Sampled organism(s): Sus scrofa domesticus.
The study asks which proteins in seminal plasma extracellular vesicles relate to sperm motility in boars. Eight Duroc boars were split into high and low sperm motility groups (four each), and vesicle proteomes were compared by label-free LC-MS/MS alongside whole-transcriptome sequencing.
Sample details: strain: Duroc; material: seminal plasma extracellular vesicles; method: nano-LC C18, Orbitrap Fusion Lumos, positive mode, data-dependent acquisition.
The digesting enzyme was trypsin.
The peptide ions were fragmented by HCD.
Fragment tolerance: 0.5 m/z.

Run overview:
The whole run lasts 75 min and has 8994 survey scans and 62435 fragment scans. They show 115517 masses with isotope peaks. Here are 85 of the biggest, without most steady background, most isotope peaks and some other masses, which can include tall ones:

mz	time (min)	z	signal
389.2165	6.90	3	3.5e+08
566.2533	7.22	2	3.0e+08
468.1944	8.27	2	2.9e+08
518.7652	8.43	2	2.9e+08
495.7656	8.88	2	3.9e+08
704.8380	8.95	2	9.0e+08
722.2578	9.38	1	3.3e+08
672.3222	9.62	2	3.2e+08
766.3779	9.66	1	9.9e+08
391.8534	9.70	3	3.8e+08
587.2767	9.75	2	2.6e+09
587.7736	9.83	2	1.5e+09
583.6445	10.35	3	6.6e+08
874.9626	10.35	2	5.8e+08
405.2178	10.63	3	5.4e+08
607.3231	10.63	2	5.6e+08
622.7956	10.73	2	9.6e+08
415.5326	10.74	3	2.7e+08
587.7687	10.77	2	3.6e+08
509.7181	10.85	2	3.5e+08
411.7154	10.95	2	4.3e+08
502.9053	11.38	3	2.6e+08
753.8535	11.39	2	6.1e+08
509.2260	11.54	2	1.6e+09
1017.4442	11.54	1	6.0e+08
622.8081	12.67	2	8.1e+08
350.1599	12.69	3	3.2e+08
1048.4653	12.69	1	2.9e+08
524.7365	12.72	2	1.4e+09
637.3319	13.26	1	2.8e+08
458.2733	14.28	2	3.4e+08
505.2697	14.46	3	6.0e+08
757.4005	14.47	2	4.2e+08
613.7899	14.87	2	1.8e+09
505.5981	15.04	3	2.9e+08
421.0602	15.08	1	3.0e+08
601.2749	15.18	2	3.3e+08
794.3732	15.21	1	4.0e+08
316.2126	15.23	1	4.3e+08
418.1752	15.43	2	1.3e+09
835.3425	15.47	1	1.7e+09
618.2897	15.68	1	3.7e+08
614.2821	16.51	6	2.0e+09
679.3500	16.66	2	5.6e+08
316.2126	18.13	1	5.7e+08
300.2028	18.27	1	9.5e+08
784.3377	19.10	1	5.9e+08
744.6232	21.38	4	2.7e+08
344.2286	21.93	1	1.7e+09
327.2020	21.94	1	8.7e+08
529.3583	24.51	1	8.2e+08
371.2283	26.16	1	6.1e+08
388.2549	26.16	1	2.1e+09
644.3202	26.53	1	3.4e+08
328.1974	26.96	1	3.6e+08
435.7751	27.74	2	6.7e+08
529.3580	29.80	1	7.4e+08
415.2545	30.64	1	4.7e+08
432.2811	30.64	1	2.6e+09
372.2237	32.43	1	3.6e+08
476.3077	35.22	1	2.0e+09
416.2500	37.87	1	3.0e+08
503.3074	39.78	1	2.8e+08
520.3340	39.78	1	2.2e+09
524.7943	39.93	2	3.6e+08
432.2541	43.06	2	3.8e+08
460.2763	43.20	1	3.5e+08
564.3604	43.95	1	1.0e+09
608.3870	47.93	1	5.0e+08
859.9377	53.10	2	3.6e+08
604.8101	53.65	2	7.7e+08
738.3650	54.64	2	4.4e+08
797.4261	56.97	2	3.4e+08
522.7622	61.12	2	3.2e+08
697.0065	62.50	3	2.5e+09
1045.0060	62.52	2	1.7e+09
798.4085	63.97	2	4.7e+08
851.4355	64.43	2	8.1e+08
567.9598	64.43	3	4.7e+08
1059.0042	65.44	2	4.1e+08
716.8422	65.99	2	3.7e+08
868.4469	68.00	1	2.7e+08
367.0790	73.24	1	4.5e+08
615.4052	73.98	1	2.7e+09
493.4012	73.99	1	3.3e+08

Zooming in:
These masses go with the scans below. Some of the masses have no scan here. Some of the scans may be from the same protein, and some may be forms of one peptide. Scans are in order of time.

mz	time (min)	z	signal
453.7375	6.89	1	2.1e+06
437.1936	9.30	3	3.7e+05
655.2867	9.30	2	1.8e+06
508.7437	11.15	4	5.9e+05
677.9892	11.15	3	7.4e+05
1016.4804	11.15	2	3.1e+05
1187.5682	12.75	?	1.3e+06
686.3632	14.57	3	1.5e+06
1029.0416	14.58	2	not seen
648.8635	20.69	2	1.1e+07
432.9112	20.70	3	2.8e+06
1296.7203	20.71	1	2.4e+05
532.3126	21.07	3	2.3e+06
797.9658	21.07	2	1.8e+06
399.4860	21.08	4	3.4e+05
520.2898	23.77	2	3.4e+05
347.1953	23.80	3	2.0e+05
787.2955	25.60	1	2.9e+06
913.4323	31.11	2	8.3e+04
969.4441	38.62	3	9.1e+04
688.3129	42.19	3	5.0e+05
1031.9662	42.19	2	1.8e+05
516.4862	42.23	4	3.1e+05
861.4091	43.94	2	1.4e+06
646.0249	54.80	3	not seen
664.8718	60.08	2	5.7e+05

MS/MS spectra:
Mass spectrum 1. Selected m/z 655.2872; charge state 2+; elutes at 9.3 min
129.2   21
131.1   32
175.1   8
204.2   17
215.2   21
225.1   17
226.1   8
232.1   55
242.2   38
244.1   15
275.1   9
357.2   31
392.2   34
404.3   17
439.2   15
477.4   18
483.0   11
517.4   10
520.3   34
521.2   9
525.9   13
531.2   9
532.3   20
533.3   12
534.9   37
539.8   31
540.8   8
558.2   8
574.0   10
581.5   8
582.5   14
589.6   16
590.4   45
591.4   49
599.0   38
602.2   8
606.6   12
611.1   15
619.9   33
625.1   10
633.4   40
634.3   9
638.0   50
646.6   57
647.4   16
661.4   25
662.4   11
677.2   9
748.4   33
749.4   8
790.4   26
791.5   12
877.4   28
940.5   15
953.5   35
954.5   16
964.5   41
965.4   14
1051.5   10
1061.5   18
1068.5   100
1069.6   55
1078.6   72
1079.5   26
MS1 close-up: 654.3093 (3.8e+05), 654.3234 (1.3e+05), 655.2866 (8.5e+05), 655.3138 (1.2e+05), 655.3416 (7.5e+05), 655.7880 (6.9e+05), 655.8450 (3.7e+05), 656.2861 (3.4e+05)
Ions assigned: 175.1 is y1, 392.2 is y3, 520.3 is y4, 633.4 is y5, 748.4 is y6, 877.4 is y7, 439.2 is y7++, 964.5 is y8, 483.0 is y8++, 1078.6 is y9, 619.9 is y10++, 677.2 is b6, 790.4 is b7, 215.2 is y2-NH3, 204.2 is a2, 232.1 is y2 or b2, 539.8 is y9++ or b9++, 1061.5 is y9-NH3 or b9-NH3, 646.6 is p-H2O++, 521.2 is y4 M+1, 634.3 is y5 M+1, 749.4 is y6 M+1, 791.5 is b7 M+1, 965.4 is y8 M+1, 1079.5 is y9 M+1
Putative peptide: AC[+57.0215]NSEDIKC[+57.0215]GR (99%)
Source protein: Uncharacterized protein (A0A8D0I983)

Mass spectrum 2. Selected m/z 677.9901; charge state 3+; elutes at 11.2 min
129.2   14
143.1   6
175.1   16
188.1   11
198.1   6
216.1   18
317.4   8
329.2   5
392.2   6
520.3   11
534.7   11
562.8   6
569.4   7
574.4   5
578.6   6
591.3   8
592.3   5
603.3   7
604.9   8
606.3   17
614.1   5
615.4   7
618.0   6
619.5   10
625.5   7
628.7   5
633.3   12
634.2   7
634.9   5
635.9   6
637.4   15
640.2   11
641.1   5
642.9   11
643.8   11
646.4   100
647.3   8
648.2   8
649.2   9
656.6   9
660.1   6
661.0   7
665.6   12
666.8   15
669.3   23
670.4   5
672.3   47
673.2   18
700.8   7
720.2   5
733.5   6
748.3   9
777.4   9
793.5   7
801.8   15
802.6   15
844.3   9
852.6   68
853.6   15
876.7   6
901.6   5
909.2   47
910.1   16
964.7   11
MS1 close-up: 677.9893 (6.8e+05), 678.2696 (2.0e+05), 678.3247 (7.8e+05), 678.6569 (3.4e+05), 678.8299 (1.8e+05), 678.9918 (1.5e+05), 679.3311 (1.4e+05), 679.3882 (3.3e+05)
Compared with scan 1, the neutral mass is about 722.39 Da heavier. Recurring here: scan 1's y1, y3, y4, y5 and y6.
Ions assigned: 175.1 is y1, 392.2 is y3, 520.3 is y4, 633.3 is y5, 317.4 is y5++, 748.3 is y6, 733.5 is y12++, 801.8 is y13++, 852.6 is y14++, 909.2 is y15++, 606.3 is y15+++, 640.2 is y16+++, 216.1 is b2, 329.2 is b3, 534.7 is b9++, 642.9 is b11++, 615.4 is y5-H2O, 646.4 is y11-H2O++, 198.1 is b2-H2O, 777.4 is b7-NH3, 188.1 is a2, 672.3 is p-H2O+++
Putative peptide: NTLTHRAC[+57.0215]NSEDIKC[+57.0215]GR (99%)
Source protein: Uncharacterized protein (A0A8D0I983)

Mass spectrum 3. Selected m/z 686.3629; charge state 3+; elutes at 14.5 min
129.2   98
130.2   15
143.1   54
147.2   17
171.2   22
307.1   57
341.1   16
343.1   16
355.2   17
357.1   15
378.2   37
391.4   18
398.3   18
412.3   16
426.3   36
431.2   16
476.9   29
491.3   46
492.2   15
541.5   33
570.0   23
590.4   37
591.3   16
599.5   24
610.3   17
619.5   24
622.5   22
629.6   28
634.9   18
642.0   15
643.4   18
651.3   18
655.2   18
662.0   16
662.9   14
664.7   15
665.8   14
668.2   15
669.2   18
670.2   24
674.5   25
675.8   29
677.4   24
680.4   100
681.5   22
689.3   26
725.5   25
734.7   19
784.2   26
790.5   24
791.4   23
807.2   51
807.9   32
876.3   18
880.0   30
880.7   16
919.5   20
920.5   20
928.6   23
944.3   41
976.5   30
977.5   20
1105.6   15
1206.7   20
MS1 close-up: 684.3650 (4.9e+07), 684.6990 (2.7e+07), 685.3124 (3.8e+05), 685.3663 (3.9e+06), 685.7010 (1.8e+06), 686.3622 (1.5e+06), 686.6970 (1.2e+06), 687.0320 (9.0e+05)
Ions assigned: 147.2 is y1, 307.1 is y2, 378.2 is y3, 491.3 is y4, 590.4 is y5, 689.3 is y6, 790.5 is y7, 919.5 is y8, 976.5 is y9, 1105.6 is y10, 1206.7 is y11, 880.0 is y16++, 944.3 is y17++, 171.2 is b2, 643.4 is b6, 426.3 is b8++, 476.9 is b9++, 541.5 is b10++, 570.0 is b11++, 734.7 is b14++, 784.2 is b15++, 876.3 is b17++, 129.2 is y1-H2O, 675.8 is b13-H2O++, 725.5 is b14-H2O++, 143.1 is a2, 680.4 is p-H2O+++, 492.2 is y4 M+1, 591.3 is y5 M+1, 977.5 is y9 M+1
Putative peptide: AVKKSEHATEGETVVLAC[+57.0215]K (99%)
Source protein: Basigin (BSG, A0A0B8RT65)

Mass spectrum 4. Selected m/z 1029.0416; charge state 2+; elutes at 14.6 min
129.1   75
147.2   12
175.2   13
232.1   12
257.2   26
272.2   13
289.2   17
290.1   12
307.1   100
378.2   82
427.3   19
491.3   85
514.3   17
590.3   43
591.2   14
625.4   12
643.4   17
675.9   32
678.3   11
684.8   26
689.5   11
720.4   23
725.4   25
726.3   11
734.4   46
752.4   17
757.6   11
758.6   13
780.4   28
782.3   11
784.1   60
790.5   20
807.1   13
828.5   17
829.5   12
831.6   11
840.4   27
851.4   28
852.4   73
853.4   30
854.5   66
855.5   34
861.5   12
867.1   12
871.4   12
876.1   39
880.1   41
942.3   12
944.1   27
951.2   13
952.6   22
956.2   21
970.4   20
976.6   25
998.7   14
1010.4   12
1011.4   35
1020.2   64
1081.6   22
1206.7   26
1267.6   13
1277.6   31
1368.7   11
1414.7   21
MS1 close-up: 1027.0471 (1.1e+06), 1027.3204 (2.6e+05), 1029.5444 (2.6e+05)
The same neutral mass as scan 3, in a different charge state and at about the same time. Recurring here: scan 3's y4, y5, y6, y7, y9, y11, y16++ and y17++.
Ions assigned: 147.2 is y1, 307.1 is y2, 378.2 is y3, 491.3 is y4, 590.3 is y5, 689.5 is y6, 790.5 is y7, 976.6 is y9, 1206.7 is y11, 1277.6 is y12, 1414.7 is y13, 880.1 is y16++, 944.1 is y17++, 427.3 is b4, 514.3 is b5, 643.4 is b6, 780.4 is b7, 851.4 is b8, 952.6 is b9, 1081.6 is b10, 1267.6 is b12, 1368.7 is b13, 734.4 is b14++, 784.1 is b15++, 840.4 is b16++, 876.1 is b17++, 956.2 is b18++, 129.1 is y1-H2O, 289.2 is y2-H2O, 625.4 is b6-H2O, 752.4 is a7, 1020.2 is p-H2O++, 591.2 is y5 M+1
Putative peptide: AVKKSEHATEGETVVLAC[+57.0215]K (99%)
Source protein: Basigin (BSG, A0A0B8RT65)

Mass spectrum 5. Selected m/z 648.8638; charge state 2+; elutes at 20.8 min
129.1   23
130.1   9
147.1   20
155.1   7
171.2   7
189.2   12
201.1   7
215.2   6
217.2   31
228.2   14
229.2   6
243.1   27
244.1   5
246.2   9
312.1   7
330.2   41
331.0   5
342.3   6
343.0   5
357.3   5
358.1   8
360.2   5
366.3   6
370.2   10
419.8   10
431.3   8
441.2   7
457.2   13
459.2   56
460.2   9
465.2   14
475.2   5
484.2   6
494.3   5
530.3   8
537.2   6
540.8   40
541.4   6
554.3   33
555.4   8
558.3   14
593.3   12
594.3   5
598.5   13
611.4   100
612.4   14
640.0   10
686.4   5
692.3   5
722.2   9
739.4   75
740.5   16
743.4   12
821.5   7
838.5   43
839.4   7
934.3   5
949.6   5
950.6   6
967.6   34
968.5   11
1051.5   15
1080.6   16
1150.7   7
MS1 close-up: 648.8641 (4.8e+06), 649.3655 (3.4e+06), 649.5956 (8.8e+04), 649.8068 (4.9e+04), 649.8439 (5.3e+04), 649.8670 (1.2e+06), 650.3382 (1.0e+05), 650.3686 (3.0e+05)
Ions assigned: 147.1 is y1, 246.2 is y2, 360.2 is y3, 457.2 is y4, 554.3 is y5, 611.4 is y6, 739.4 is y7, 370.2 is y7++, 838.5 is y8, 419.8 is y8++, 967.6 is y9, 484.2 is y9++, 1080.6 is y10, 540.8 is y10++, 598.5 is y11++, 217.2 is b2, 330.2 is b3, 459.2 is b4, 558.3 is b5, 686.4 is b6, 743.4 is b7, 1051.5 is b10, 1150.7 is b11, 129.1 is y1-H2O, 228.2 is y2-H2O, 342.3 is y3-H2O, 593.3 is y6-H2O, 821.5 is y8-NH3, 949.6 is y9-H2O, 950.6 is y9-NH3, 312.1 is b3-H2O, 441.2 is b4-H2O, 189.2 is a2, 431.3 is a4, 530.3 is a5, 640.0 is p-H2O++, 460.2 is b4 M+1, 555.4 is y5 M+1, 612.4 is y6 M+1, 740.5 is y7 M+1, 839.4 is y8 M+1, 968.5 is y9 M+1
Putative peptide: TDLEVKGPPNVK (99%)
Source protein: Basigin (BSG, A0A0B8RT65)

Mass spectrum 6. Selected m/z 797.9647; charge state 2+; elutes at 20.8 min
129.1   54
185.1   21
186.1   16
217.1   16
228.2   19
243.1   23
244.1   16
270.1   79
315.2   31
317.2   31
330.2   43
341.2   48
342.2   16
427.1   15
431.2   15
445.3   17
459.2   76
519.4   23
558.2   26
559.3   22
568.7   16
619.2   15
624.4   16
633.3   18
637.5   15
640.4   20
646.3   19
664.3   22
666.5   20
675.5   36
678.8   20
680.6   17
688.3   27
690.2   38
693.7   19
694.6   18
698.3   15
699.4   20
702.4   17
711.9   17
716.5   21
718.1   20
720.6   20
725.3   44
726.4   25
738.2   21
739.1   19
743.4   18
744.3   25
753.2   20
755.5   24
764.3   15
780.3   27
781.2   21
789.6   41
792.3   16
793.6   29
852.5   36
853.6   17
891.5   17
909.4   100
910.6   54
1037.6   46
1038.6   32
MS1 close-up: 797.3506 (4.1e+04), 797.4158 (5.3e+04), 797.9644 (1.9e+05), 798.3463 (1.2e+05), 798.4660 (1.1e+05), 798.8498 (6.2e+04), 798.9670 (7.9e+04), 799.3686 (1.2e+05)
Against scan 5, the neutral mass is about 298.20 Da heavier. The peaks in common include that scan's b2, b3, b4, b5 and b7. Moved by the same mass: that scan's y1 to 445.3 (y4 here), y4 to 755.5 (y7 here), y5 to 852.5 (y8 here), y6 to 909.4 (y9 here), y7 to 1037.6 (y10 here).
Ions assigned: 317.2 is y3, 445.3 is y4, 755.5 is y7, 852.5 is y8, 909.4 is y9, 1037.6 is y10, 519.4 is y10++, 633.3 is y12++, 690.2 is y13++, 217.1 is b2, 330.2 is b3, 459.2 is b4, 558.2 is b5, 743.4 is b7, 675.5 is b13++, 129.1 is y1-H2O, 228.2 is y2-H2O, 640.4 is y6-H2O, 431.2 is a4, 853.6 is y8 M+1, 910.6 is y9 M+1, 1038.6 is y10 M+1
Putative peptide: TDLEVKGPPNVKAVK (99%)
Source protein: Basigin (BSG, A0A0B8RT65)

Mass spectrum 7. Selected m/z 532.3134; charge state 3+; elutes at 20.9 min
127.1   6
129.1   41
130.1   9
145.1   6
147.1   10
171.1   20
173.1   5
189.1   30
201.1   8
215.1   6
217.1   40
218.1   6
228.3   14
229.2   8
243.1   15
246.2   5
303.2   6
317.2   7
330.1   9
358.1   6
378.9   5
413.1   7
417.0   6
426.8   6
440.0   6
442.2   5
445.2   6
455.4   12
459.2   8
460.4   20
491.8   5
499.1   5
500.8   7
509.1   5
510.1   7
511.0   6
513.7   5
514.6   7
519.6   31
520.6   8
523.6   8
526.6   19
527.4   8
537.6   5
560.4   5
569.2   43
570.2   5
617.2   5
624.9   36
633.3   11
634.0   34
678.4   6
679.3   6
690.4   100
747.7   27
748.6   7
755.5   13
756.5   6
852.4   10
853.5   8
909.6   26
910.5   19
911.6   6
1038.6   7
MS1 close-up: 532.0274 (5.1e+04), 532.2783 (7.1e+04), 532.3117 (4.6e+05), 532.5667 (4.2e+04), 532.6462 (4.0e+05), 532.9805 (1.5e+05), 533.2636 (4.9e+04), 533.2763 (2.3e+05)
The same neutral mass as scan 6, at another charge and at about the same time. Recurring here: scan 6's b4, y3, y4, y7, y8, y9, y10++ and y12++.
Ions assigned: 147.1 is y1, 246.2 is y2, 317.2 is y3, 445.2 is y4, 755.5 is y7, 852.4 is y8, 426.8 is y8++, 909.6 is y9, 455.4 is y9++, 519.6 is y10++, 569.2 is y11++, 633.3 is y12++, 747.7 is y14++, 217.1 is b2, 330.1 is b3, 459.2 is b4, 129.1 is y1-H2O, 527.4 is y5-NH3, 189.1 is a2, 460.4 is b9-H2O++ or y13+++, 756.5 is y7 M+1, 910.5 is y9 M+1
Putative peptide: TDLEVKGPPNVKAVK (99%)
Source protein: Basigin (BSG, A0A0B8RT65)

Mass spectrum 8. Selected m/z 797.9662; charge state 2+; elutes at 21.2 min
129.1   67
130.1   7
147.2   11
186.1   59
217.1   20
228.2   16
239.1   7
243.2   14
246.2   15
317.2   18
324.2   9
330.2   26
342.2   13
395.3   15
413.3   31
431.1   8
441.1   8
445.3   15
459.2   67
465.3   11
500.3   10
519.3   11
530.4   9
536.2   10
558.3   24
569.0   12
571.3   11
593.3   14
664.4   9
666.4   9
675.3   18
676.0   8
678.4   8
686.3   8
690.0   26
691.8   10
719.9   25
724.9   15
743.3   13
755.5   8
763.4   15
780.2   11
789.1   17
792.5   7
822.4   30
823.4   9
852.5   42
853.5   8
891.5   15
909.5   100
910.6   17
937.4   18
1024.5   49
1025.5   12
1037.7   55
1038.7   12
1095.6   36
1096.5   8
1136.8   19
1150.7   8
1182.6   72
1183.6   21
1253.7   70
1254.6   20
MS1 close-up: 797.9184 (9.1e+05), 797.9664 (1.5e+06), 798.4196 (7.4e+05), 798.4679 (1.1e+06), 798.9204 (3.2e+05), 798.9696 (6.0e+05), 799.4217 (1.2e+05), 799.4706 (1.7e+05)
The same neutral mass as scan 7, in a different charge state and at about the same time. The peaks in common include that scan's y2, y3, y4, y7, y8, y9, y10++ and y11++.
Ions assigned: 147.2 is y1, 246.2 is y2, 317.2 is y3, 445.3 is y4, 755.5 is y7, 852.5 is y8, 909.5 is y9, 1037.7 is y10, 519.3 is y10++, 1136.8 is y11, 569.0 is y11++, 690.0 is y13++, 217.1 is b2, 330.2 is b3, 459.2 is b4, 558.3 is b5, 686.3 is b6, 743.3 is b7, 937.4 is b9, 1150.7 is b11, 129.1 is y1-H2O, 228.2 is y2-H2O, 891.5 is y9-H2O, 441.1 is b4-H2O, 822.4 is b8-H2O, 431.1 is a4, 530.4 is a5, 789.1 is p-H2O++, 823.4 is b8-H2O M+1, 853.5 is y8 M+1, 910.6 is y9 M+1, 1038.7 is y10 M+1
Putative peptide: TDLEVKGPPNVKAVK (99%)
Source protein: Basigin (BSG, A0A0B8RT65)

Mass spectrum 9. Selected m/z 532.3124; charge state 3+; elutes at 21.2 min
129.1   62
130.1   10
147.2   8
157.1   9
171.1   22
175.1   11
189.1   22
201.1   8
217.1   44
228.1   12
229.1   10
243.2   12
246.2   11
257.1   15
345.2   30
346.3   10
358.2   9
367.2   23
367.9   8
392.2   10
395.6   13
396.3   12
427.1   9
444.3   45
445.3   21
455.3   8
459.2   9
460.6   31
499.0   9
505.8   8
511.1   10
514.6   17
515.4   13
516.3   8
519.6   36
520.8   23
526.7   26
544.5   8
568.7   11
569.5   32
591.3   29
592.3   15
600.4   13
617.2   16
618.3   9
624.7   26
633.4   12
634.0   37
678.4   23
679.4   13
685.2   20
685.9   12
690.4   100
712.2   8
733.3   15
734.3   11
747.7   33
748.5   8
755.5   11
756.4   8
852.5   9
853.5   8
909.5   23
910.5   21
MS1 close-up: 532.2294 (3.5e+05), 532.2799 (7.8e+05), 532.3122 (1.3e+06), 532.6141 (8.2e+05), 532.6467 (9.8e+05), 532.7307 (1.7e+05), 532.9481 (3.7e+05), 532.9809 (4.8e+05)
Same neutral mass as scan 6, at another charge and at about the same time. The peaks in common include scan 6's b2, b4, y7, y8, y9, y10++, y12++ and y13++.
Ions assigned: 147.2 is y1, 246.2 is y2, 544.5 is y5, 755.5 is y7, 852.5 is y8, 909.5 is y9, 455.3 is y9++, 519.6 is y10++, 568.7 is y11++, 633.4 is y12++, 690.4 is y13++, 747.7 is y14++, 217.1 is b2, 459.2 is b4, 129.1 is y1-H2O, 228.1 is y2-H2O, 189.1 is a2, 427.1 is y8++ or b12+++, 460.6 is y13+++ or b9-H2O++
Putative peptide: TDLEVKGPPNVKAVK (99%)
Source protein: Basigin (BSG, A0A0B8RT65)

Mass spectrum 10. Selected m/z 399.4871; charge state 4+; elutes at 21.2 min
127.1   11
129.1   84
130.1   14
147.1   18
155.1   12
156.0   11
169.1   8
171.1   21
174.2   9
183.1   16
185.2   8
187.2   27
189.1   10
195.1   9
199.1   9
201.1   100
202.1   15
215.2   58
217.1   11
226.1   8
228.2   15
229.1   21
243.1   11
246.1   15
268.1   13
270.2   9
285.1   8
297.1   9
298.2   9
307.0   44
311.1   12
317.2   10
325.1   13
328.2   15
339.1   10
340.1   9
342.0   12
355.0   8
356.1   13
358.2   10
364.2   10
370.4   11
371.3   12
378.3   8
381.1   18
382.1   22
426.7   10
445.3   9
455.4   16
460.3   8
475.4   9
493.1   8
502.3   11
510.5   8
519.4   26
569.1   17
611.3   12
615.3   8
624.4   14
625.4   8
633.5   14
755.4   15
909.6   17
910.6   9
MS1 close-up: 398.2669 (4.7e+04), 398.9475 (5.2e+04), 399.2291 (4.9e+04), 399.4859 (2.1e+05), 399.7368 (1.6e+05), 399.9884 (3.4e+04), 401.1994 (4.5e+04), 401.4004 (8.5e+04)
The same neutral mass as scan 7, in a different charge state and at about the same time. The peaks in common include scan 7's y4, y7, y8++, y9, y9++, y10++, y11++ and y12++.
Ions assigned: 147.1 is y1, 246.1 is y2, 317.2 is y3, 445.3 is y4, 755.4 is y7, 378.3 is y7++, 426.7 is y8++, 909.6 is y9, 455.4 is y9++, 519.4 is y10++, 569.1 is y11++, 633.5 is y12++, 217.1 is b2, 129.1 is y1-H2O, 228.2 is y2-H2O, 229.1 is y2-NH3, 199.1 is b2-H2O, 189.1 is a2, 910.6 is y9 M+1
Putative peptide: TDLEVKGPPNVKAVK (99%)
Source protein: Basigin (BSG, A0A0B8RT65)

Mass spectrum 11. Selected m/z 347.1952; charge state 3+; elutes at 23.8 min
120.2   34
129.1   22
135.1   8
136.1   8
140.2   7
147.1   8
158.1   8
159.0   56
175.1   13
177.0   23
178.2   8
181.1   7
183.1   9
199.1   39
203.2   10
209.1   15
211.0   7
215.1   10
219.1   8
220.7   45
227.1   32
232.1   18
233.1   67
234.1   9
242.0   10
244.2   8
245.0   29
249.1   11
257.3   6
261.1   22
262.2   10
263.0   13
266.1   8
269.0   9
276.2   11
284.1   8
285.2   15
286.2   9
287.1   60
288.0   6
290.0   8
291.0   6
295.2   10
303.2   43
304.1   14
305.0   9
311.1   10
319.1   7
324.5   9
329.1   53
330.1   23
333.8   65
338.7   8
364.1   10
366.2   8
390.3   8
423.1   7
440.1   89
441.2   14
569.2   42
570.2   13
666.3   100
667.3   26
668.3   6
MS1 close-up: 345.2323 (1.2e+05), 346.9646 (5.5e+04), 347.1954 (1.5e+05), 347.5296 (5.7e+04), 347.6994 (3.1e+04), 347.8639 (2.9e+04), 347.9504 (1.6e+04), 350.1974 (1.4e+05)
Ions assigned: 175.1 is y1, 232.1 is y2, 303.2 is y3, 440.1 is y4, 220.7 is y4++, 569.2 is y5, 285.2 is y5++, 666.3 is y6, 333.8 is y6++, 390.3 is y7++, 261.1 is b2, 158.1 is y1-NH3, 215.1 is y2-NH3, 423.1 is y4-NH3, 227.1 is b4-H2O++, 233.1 is a2, 120.2 is imm(F), 441.2 is y4 M+1, 570.2 is y5 M+1, 667.3 is y6 M+1
Putative peptide: IFLPEHAGR (99%)
Source protein: Basigin (BSG, A0A0B8RT65)

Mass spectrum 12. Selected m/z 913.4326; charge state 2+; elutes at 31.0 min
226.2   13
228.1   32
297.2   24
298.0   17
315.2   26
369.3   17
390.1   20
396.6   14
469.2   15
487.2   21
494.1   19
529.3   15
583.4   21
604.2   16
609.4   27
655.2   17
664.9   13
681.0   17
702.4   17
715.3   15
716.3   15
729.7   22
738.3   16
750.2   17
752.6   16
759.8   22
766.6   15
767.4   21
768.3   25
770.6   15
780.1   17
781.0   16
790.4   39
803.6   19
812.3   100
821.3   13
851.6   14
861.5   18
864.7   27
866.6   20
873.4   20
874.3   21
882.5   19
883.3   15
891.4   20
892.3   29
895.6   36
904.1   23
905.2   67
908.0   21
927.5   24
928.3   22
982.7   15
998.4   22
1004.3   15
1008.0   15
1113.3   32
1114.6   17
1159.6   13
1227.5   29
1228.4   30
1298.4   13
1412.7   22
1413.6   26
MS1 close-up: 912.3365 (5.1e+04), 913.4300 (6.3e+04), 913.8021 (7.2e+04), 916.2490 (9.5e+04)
Ions assigned: 390.1 is y3, 604.2 is y5, 767.4 is y6, 927.5 is y7, 998.4 is y8, 1113.3 is y9, 1227.5 is y10, 1298.4 is y11, 1412.7 is y12, 228.1 is b2, 315.2 is b3, 297.2 is b3-H2O
Putative peptide: INSVNANDAC[+57.0215]YTINTR (99%)
Source protein: Uncharacterized protein (A0A8D0I983)

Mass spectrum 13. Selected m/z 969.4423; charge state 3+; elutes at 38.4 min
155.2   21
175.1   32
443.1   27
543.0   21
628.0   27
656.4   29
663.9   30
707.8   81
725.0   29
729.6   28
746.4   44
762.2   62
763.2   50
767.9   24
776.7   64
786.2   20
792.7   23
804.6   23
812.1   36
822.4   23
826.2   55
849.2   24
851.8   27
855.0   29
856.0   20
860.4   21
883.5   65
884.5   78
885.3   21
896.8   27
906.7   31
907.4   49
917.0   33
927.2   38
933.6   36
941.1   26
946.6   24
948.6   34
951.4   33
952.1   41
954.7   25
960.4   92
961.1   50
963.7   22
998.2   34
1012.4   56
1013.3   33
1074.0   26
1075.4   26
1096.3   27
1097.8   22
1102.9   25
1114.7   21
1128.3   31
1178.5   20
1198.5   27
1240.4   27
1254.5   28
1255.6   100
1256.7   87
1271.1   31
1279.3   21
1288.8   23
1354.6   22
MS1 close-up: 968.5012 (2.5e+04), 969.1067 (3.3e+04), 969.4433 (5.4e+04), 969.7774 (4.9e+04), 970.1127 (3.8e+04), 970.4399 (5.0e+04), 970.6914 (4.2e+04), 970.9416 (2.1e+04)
Ions assigned: 175.1 is y1, 786.2 is y6, 883.5 is y7, 1012.4 is y8, 1198.5 is y9, 1255.6 is y10, 1354.6 is y11, 746.4 is y12++, 1254.5 is b10, 628.0 is b10++, 707.8 is b11++, 776.7 is b12++, 1279.3 is y20-H2O++, 826.2 is b13++ or y13++, 1013.3 is y8 M+1, 1256.7 is y10 M+1
Putative peptide: GIC[+57.0215]NNQRNC[+57.0215]HC[+57.0215]HVGWEPPLC[+57.0215]LQR with an M+1 precursor (90%)
Source protein: Uncharacterized protein (A0A8D0I983)

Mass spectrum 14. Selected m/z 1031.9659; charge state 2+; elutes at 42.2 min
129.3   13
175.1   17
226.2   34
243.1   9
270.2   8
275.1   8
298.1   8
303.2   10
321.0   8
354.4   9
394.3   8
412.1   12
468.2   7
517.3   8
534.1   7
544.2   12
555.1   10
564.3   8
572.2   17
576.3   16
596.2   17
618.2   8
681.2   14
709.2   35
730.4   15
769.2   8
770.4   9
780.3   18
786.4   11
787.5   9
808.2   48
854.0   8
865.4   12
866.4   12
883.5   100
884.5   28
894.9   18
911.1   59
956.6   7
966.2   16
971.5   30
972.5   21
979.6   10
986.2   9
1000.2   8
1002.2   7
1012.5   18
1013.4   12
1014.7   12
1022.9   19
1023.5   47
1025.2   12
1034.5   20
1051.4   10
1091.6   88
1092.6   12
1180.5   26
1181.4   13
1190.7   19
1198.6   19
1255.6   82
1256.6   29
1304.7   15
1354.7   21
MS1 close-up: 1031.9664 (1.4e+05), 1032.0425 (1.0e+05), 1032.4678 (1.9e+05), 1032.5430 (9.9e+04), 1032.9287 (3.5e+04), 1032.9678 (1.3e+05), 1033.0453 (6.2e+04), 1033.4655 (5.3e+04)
Ions assigned: 175.1 is y1, 303.2 is y2, 576.3 is y4, 786.4 is y6, 883.5 is y7, 1012.5 is y8, 1198.6 is y9, 1255.6 is y10, 1354.7 is y11, 894.9 is y14++, 275.1 is b2, 412.1 is b3, 572.2 is b4, 709.2 is b5, 808.2 is b6, 1051.4 is b8, 1180.5 is b9, 769.2 is y6-NH3, 866.4 is y7-NH3, 394.3 is b3-H2O, 555.1 is b4-NH3, 544.2 is a4, 681.2 is a5, 780.3 is a6, 865.4 is y7-H2O or b7, 1022.9 is p-H2O++, 884.5 is y7 M+1, 1013.4 is y8 M+1, 1181.4 is b9 M+1, 1256.6 is y10 M+1
Putative peptide: NC[+57.0215]HC[+57.0215]HVGWEPPLC[+57.0215]LQR (99%)
Source protein: Uncharacterized protein (A0A8D0I983)

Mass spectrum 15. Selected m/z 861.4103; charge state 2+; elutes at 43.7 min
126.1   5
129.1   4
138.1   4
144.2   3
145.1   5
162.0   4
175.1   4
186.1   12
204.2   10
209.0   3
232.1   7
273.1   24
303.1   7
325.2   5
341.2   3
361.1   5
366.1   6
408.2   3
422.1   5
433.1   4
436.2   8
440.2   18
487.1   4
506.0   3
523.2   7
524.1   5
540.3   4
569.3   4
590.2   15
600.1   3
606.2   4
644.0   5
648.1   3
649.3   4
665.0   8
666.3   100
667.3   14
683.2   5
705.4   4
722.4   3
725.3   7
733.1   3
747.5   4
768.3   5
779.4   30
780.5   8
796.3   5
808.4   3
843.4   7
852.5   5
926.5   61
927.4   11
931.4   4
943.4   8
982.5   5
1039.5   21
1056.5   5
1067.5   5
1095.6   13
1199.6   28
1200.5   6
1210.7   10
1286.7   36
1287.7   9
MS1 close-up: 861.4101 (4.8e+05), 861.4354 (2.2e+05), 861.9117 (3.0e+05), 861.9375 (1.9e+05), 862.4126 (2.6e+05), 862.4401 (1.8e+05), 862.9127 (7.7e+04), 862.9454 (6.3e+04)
Relative to scan 11, the neutral mass is about 682.24 Da heavier. The peaks in common include scan 11's y1, y2, y3, y4, y5 and y6. Shifted by that mass: that scan's b2 to 943.4 (b8 here).
Ions assigned: 175.1 is y1, 232.1 is y2, 303.1 is y3, 440.2 is y4, 569.3 is y5, 666.3 is y6, 779.4 is y7, 926.5 is y8, 1039.5 is y9, 1199.6 is y10, 1286.7 is y11, 644.0 is y11++, 725.3 is y12++, 145.1 is b2, 273.1 is b3, 436.2 is b4, 523.2 is b5, 683.2 is b6, 796.3 is b7, 943.4 is b8, 1056.5 is b9, 422.1 is y4-H2O, 649.3 is y6-NH3, 408.2 is a4, 768.3 is a7, 852.5 is p-H2O++, 667.3 is y6 M+1, 780.5 is y7 M+1, 927.4 is y8 M+1, 1200.5 is y10 M+1, 1287.7 is y11 M+1
Putative peptide: SGQYSC[+57.0215]IFLPEHAGR (99%)
Source protein: Basigin (BSG, A0A0B8RT65)

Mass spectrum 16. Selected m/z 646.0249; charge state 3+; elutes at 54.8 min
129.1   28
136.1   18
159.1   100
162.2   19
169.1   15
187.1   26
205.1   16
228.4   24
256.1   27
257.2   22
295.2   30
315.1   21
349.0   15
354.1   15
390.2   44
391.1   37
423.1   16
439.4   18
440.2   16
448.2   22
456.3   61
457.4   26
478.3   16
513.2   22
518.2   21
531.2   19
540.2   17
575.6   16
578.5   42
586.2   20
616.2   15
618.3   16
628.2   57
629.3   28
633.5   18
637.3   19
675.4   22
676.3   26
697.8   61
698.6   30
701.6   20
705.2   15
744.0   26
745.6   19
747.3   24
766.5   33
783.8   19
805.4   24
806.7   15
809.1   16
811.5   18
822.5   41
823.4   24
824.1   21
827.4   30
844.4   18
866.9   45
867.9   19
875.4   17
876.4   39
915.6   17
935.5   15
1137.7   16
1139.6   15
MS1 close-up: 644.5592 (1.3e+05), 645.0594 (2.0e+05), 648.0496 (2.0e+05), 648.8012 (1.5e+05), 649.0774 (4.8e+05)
Ions assigned: 456.3 is y4, 827.4 is y7, 1137.7 is y9, 633.5 is y10++, 697.8 is y11++, 747.3 is y12++, 811.5 is y13++, 875.4 is y14++, 187.1 is b2, 315.1 is b3, 676.3 is b11++, 169.1 is b2-H2O, 159.1 is a2, 136.1 is imm(Y), 457.4 is y4 M+1
Putative peptide: SVQEVKKYFELEPLAR (99%)
Source protein: ADP-ribosylation factor-like protein 15 (A0A8D0NIR9)

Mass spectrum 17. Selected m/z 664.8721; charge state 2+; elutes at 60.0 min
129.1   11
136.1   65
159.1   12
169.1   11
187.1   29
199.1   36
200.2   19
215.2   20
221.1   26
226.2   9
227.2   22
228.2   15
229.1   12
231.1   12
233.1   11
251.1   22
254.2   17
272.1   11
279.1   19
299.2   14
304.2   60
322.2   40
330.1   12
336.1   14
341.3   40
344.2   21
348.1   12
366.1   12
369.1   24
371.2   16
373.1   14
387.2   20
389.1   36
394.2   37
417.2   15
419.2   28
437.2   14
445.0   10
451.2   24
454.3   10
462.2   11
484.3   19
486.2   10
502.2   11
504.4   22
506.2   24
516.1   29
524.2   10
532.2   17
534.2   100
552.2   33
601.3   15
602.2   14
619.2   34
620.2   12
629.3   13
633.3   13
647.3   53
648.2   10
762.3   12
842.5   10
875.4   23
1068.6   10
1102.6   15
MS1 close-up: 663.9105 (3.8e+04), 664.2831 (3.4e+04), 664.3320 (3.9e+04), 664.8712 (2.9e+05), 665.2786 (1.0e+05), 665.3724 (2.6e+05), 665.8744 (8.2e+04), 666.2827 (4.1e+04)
Ions assigned: 504.4 is y4, 633.3 is y5, 762.3 is y6, 875.4 is y7, 1102.6 is y9, 552.2 is y9++, 227.2 is b2, 341.3 is b3, 454.3 is b4, 1068.6 is b9, 437.2 is b4-NH3, 199.1 is a2
Putative peptide: LINLLEEKDLE (90%)
Source protein: ADP-ribosylation factor-like protein 15 (A0A8D0NIR9)

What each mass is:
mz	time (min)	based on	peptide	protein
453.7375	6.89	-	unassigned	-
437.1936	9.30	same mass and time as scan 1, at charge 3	AC[+57.0215]NSEDIKC[+57.0215]GR	Uncharacterized protein (A0A8D0I983)
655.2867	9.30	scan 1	AC[+57.0215]NSEDIKC[+57.0215]GR	Uncharacterized protein (A0A8D0I983)
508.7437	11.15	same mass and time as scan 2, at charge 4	NTLTHRAC[+57.0215]NSEDIKC[+57.0215]GR	Uncharacterized protein (A0A8D0I983)
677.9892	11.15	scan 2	NTLTHRAC[+57.0215]NSEDIKC[+57.0215]GR	Uncharacterized protein (A0A8D0I983)
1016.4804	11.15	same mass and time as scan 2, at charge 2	NTLTHRAC[+57.0215]NSEDIKC[+57.0215]GR	Uncharacterized protein (A0A8D0I983)
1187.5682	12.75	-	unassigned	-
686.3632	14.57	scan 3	AVKKSEHATEGETVVLAC[+57.0215]K	BSG
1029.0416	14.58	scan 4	AVKKSEHATEGETVVLAC[+57.0215]K	BSG
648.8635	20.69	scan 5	TDLEVKGPPNVK	BSG
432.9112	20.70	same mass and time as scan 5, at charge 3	TDLEVKGPPNVK	BSG
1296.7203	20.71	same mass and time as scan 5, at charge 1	TDLEVKGPPNVK	BSG
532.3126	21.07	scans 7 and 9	TDLEVKGPPNVKAVK	BSG
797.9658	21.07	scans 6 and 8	TDLEVKGPPNVKAVK	BSG
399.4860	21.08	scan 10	TDLEVKGPPNVKAVK	BSG
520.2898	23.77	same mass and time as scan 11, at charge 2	IFLPEHAGR	BSG
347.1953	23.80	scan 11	IFLPEHAGR	BSG
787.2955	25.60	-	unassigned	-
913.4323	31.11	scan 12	INSVNANDAC[+57.0215]YTINTR	Uncharacterized protein (A0A8D0I983)
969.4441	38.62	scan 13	GIC[+57.0215]NNQRNC[+57.0215]HC[+57.0215]HVGWEPPLC[+57.0215]LQR with an M+1 precursor	Uncharacterized protein (A0A8D0I983)
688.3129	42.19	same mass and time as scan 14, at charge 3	NC[+57.0215]HC[+57.0215]HVGWEPPLC[+57.0215]LQR	Uncharacterized protein (A0A8D0I983)
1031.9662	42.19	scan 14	NC[+57.0215]HC[+57.0215]HVGWEPPLC[+57.0215]LQR	Uncharacterized protein (A0A8D0I983)
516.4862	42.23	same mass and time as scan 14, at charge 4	NC[+57.0215]HC[+57.0215]HVGWEPPLC[+57.0215]LQR	Uncharacterized protein (A0A8D0I983)
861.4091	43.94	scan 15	SGQYSC[+57.0215]IFLPEHAGR	BSG
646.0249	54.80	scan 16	SVQEVKKYFELEPLAR	ADP-ribosylation factor-like protein 15 (A0A8D0NIR9)
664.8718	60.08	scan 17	LINLLEEKDLE	ADP-ribosylation factor-like protein 15 (A0A8D0NIR9)

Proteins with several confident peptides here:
- Scans 1, 2, 12, 13 and 14: 5 peptides of Uncharacterized protein (A0A8D0I983). These scans cover residues 524-539, 551-567 and 649-671 of its 748 residues.
- Scans 3, 4, 5, 6, 7, 8, 9, 10, 11 and 15: 5 peptides of Basigin (BSG, A0A0B8RT65). These scans cover residues 82-127 of its 269 residues.
- Scans 16 and 17: 2 peptides of ADP-ribosylation factor-like protein 15 (A0A8D0NIR9). These scans cover residues 135-150 and 174-184 of its 188 residues.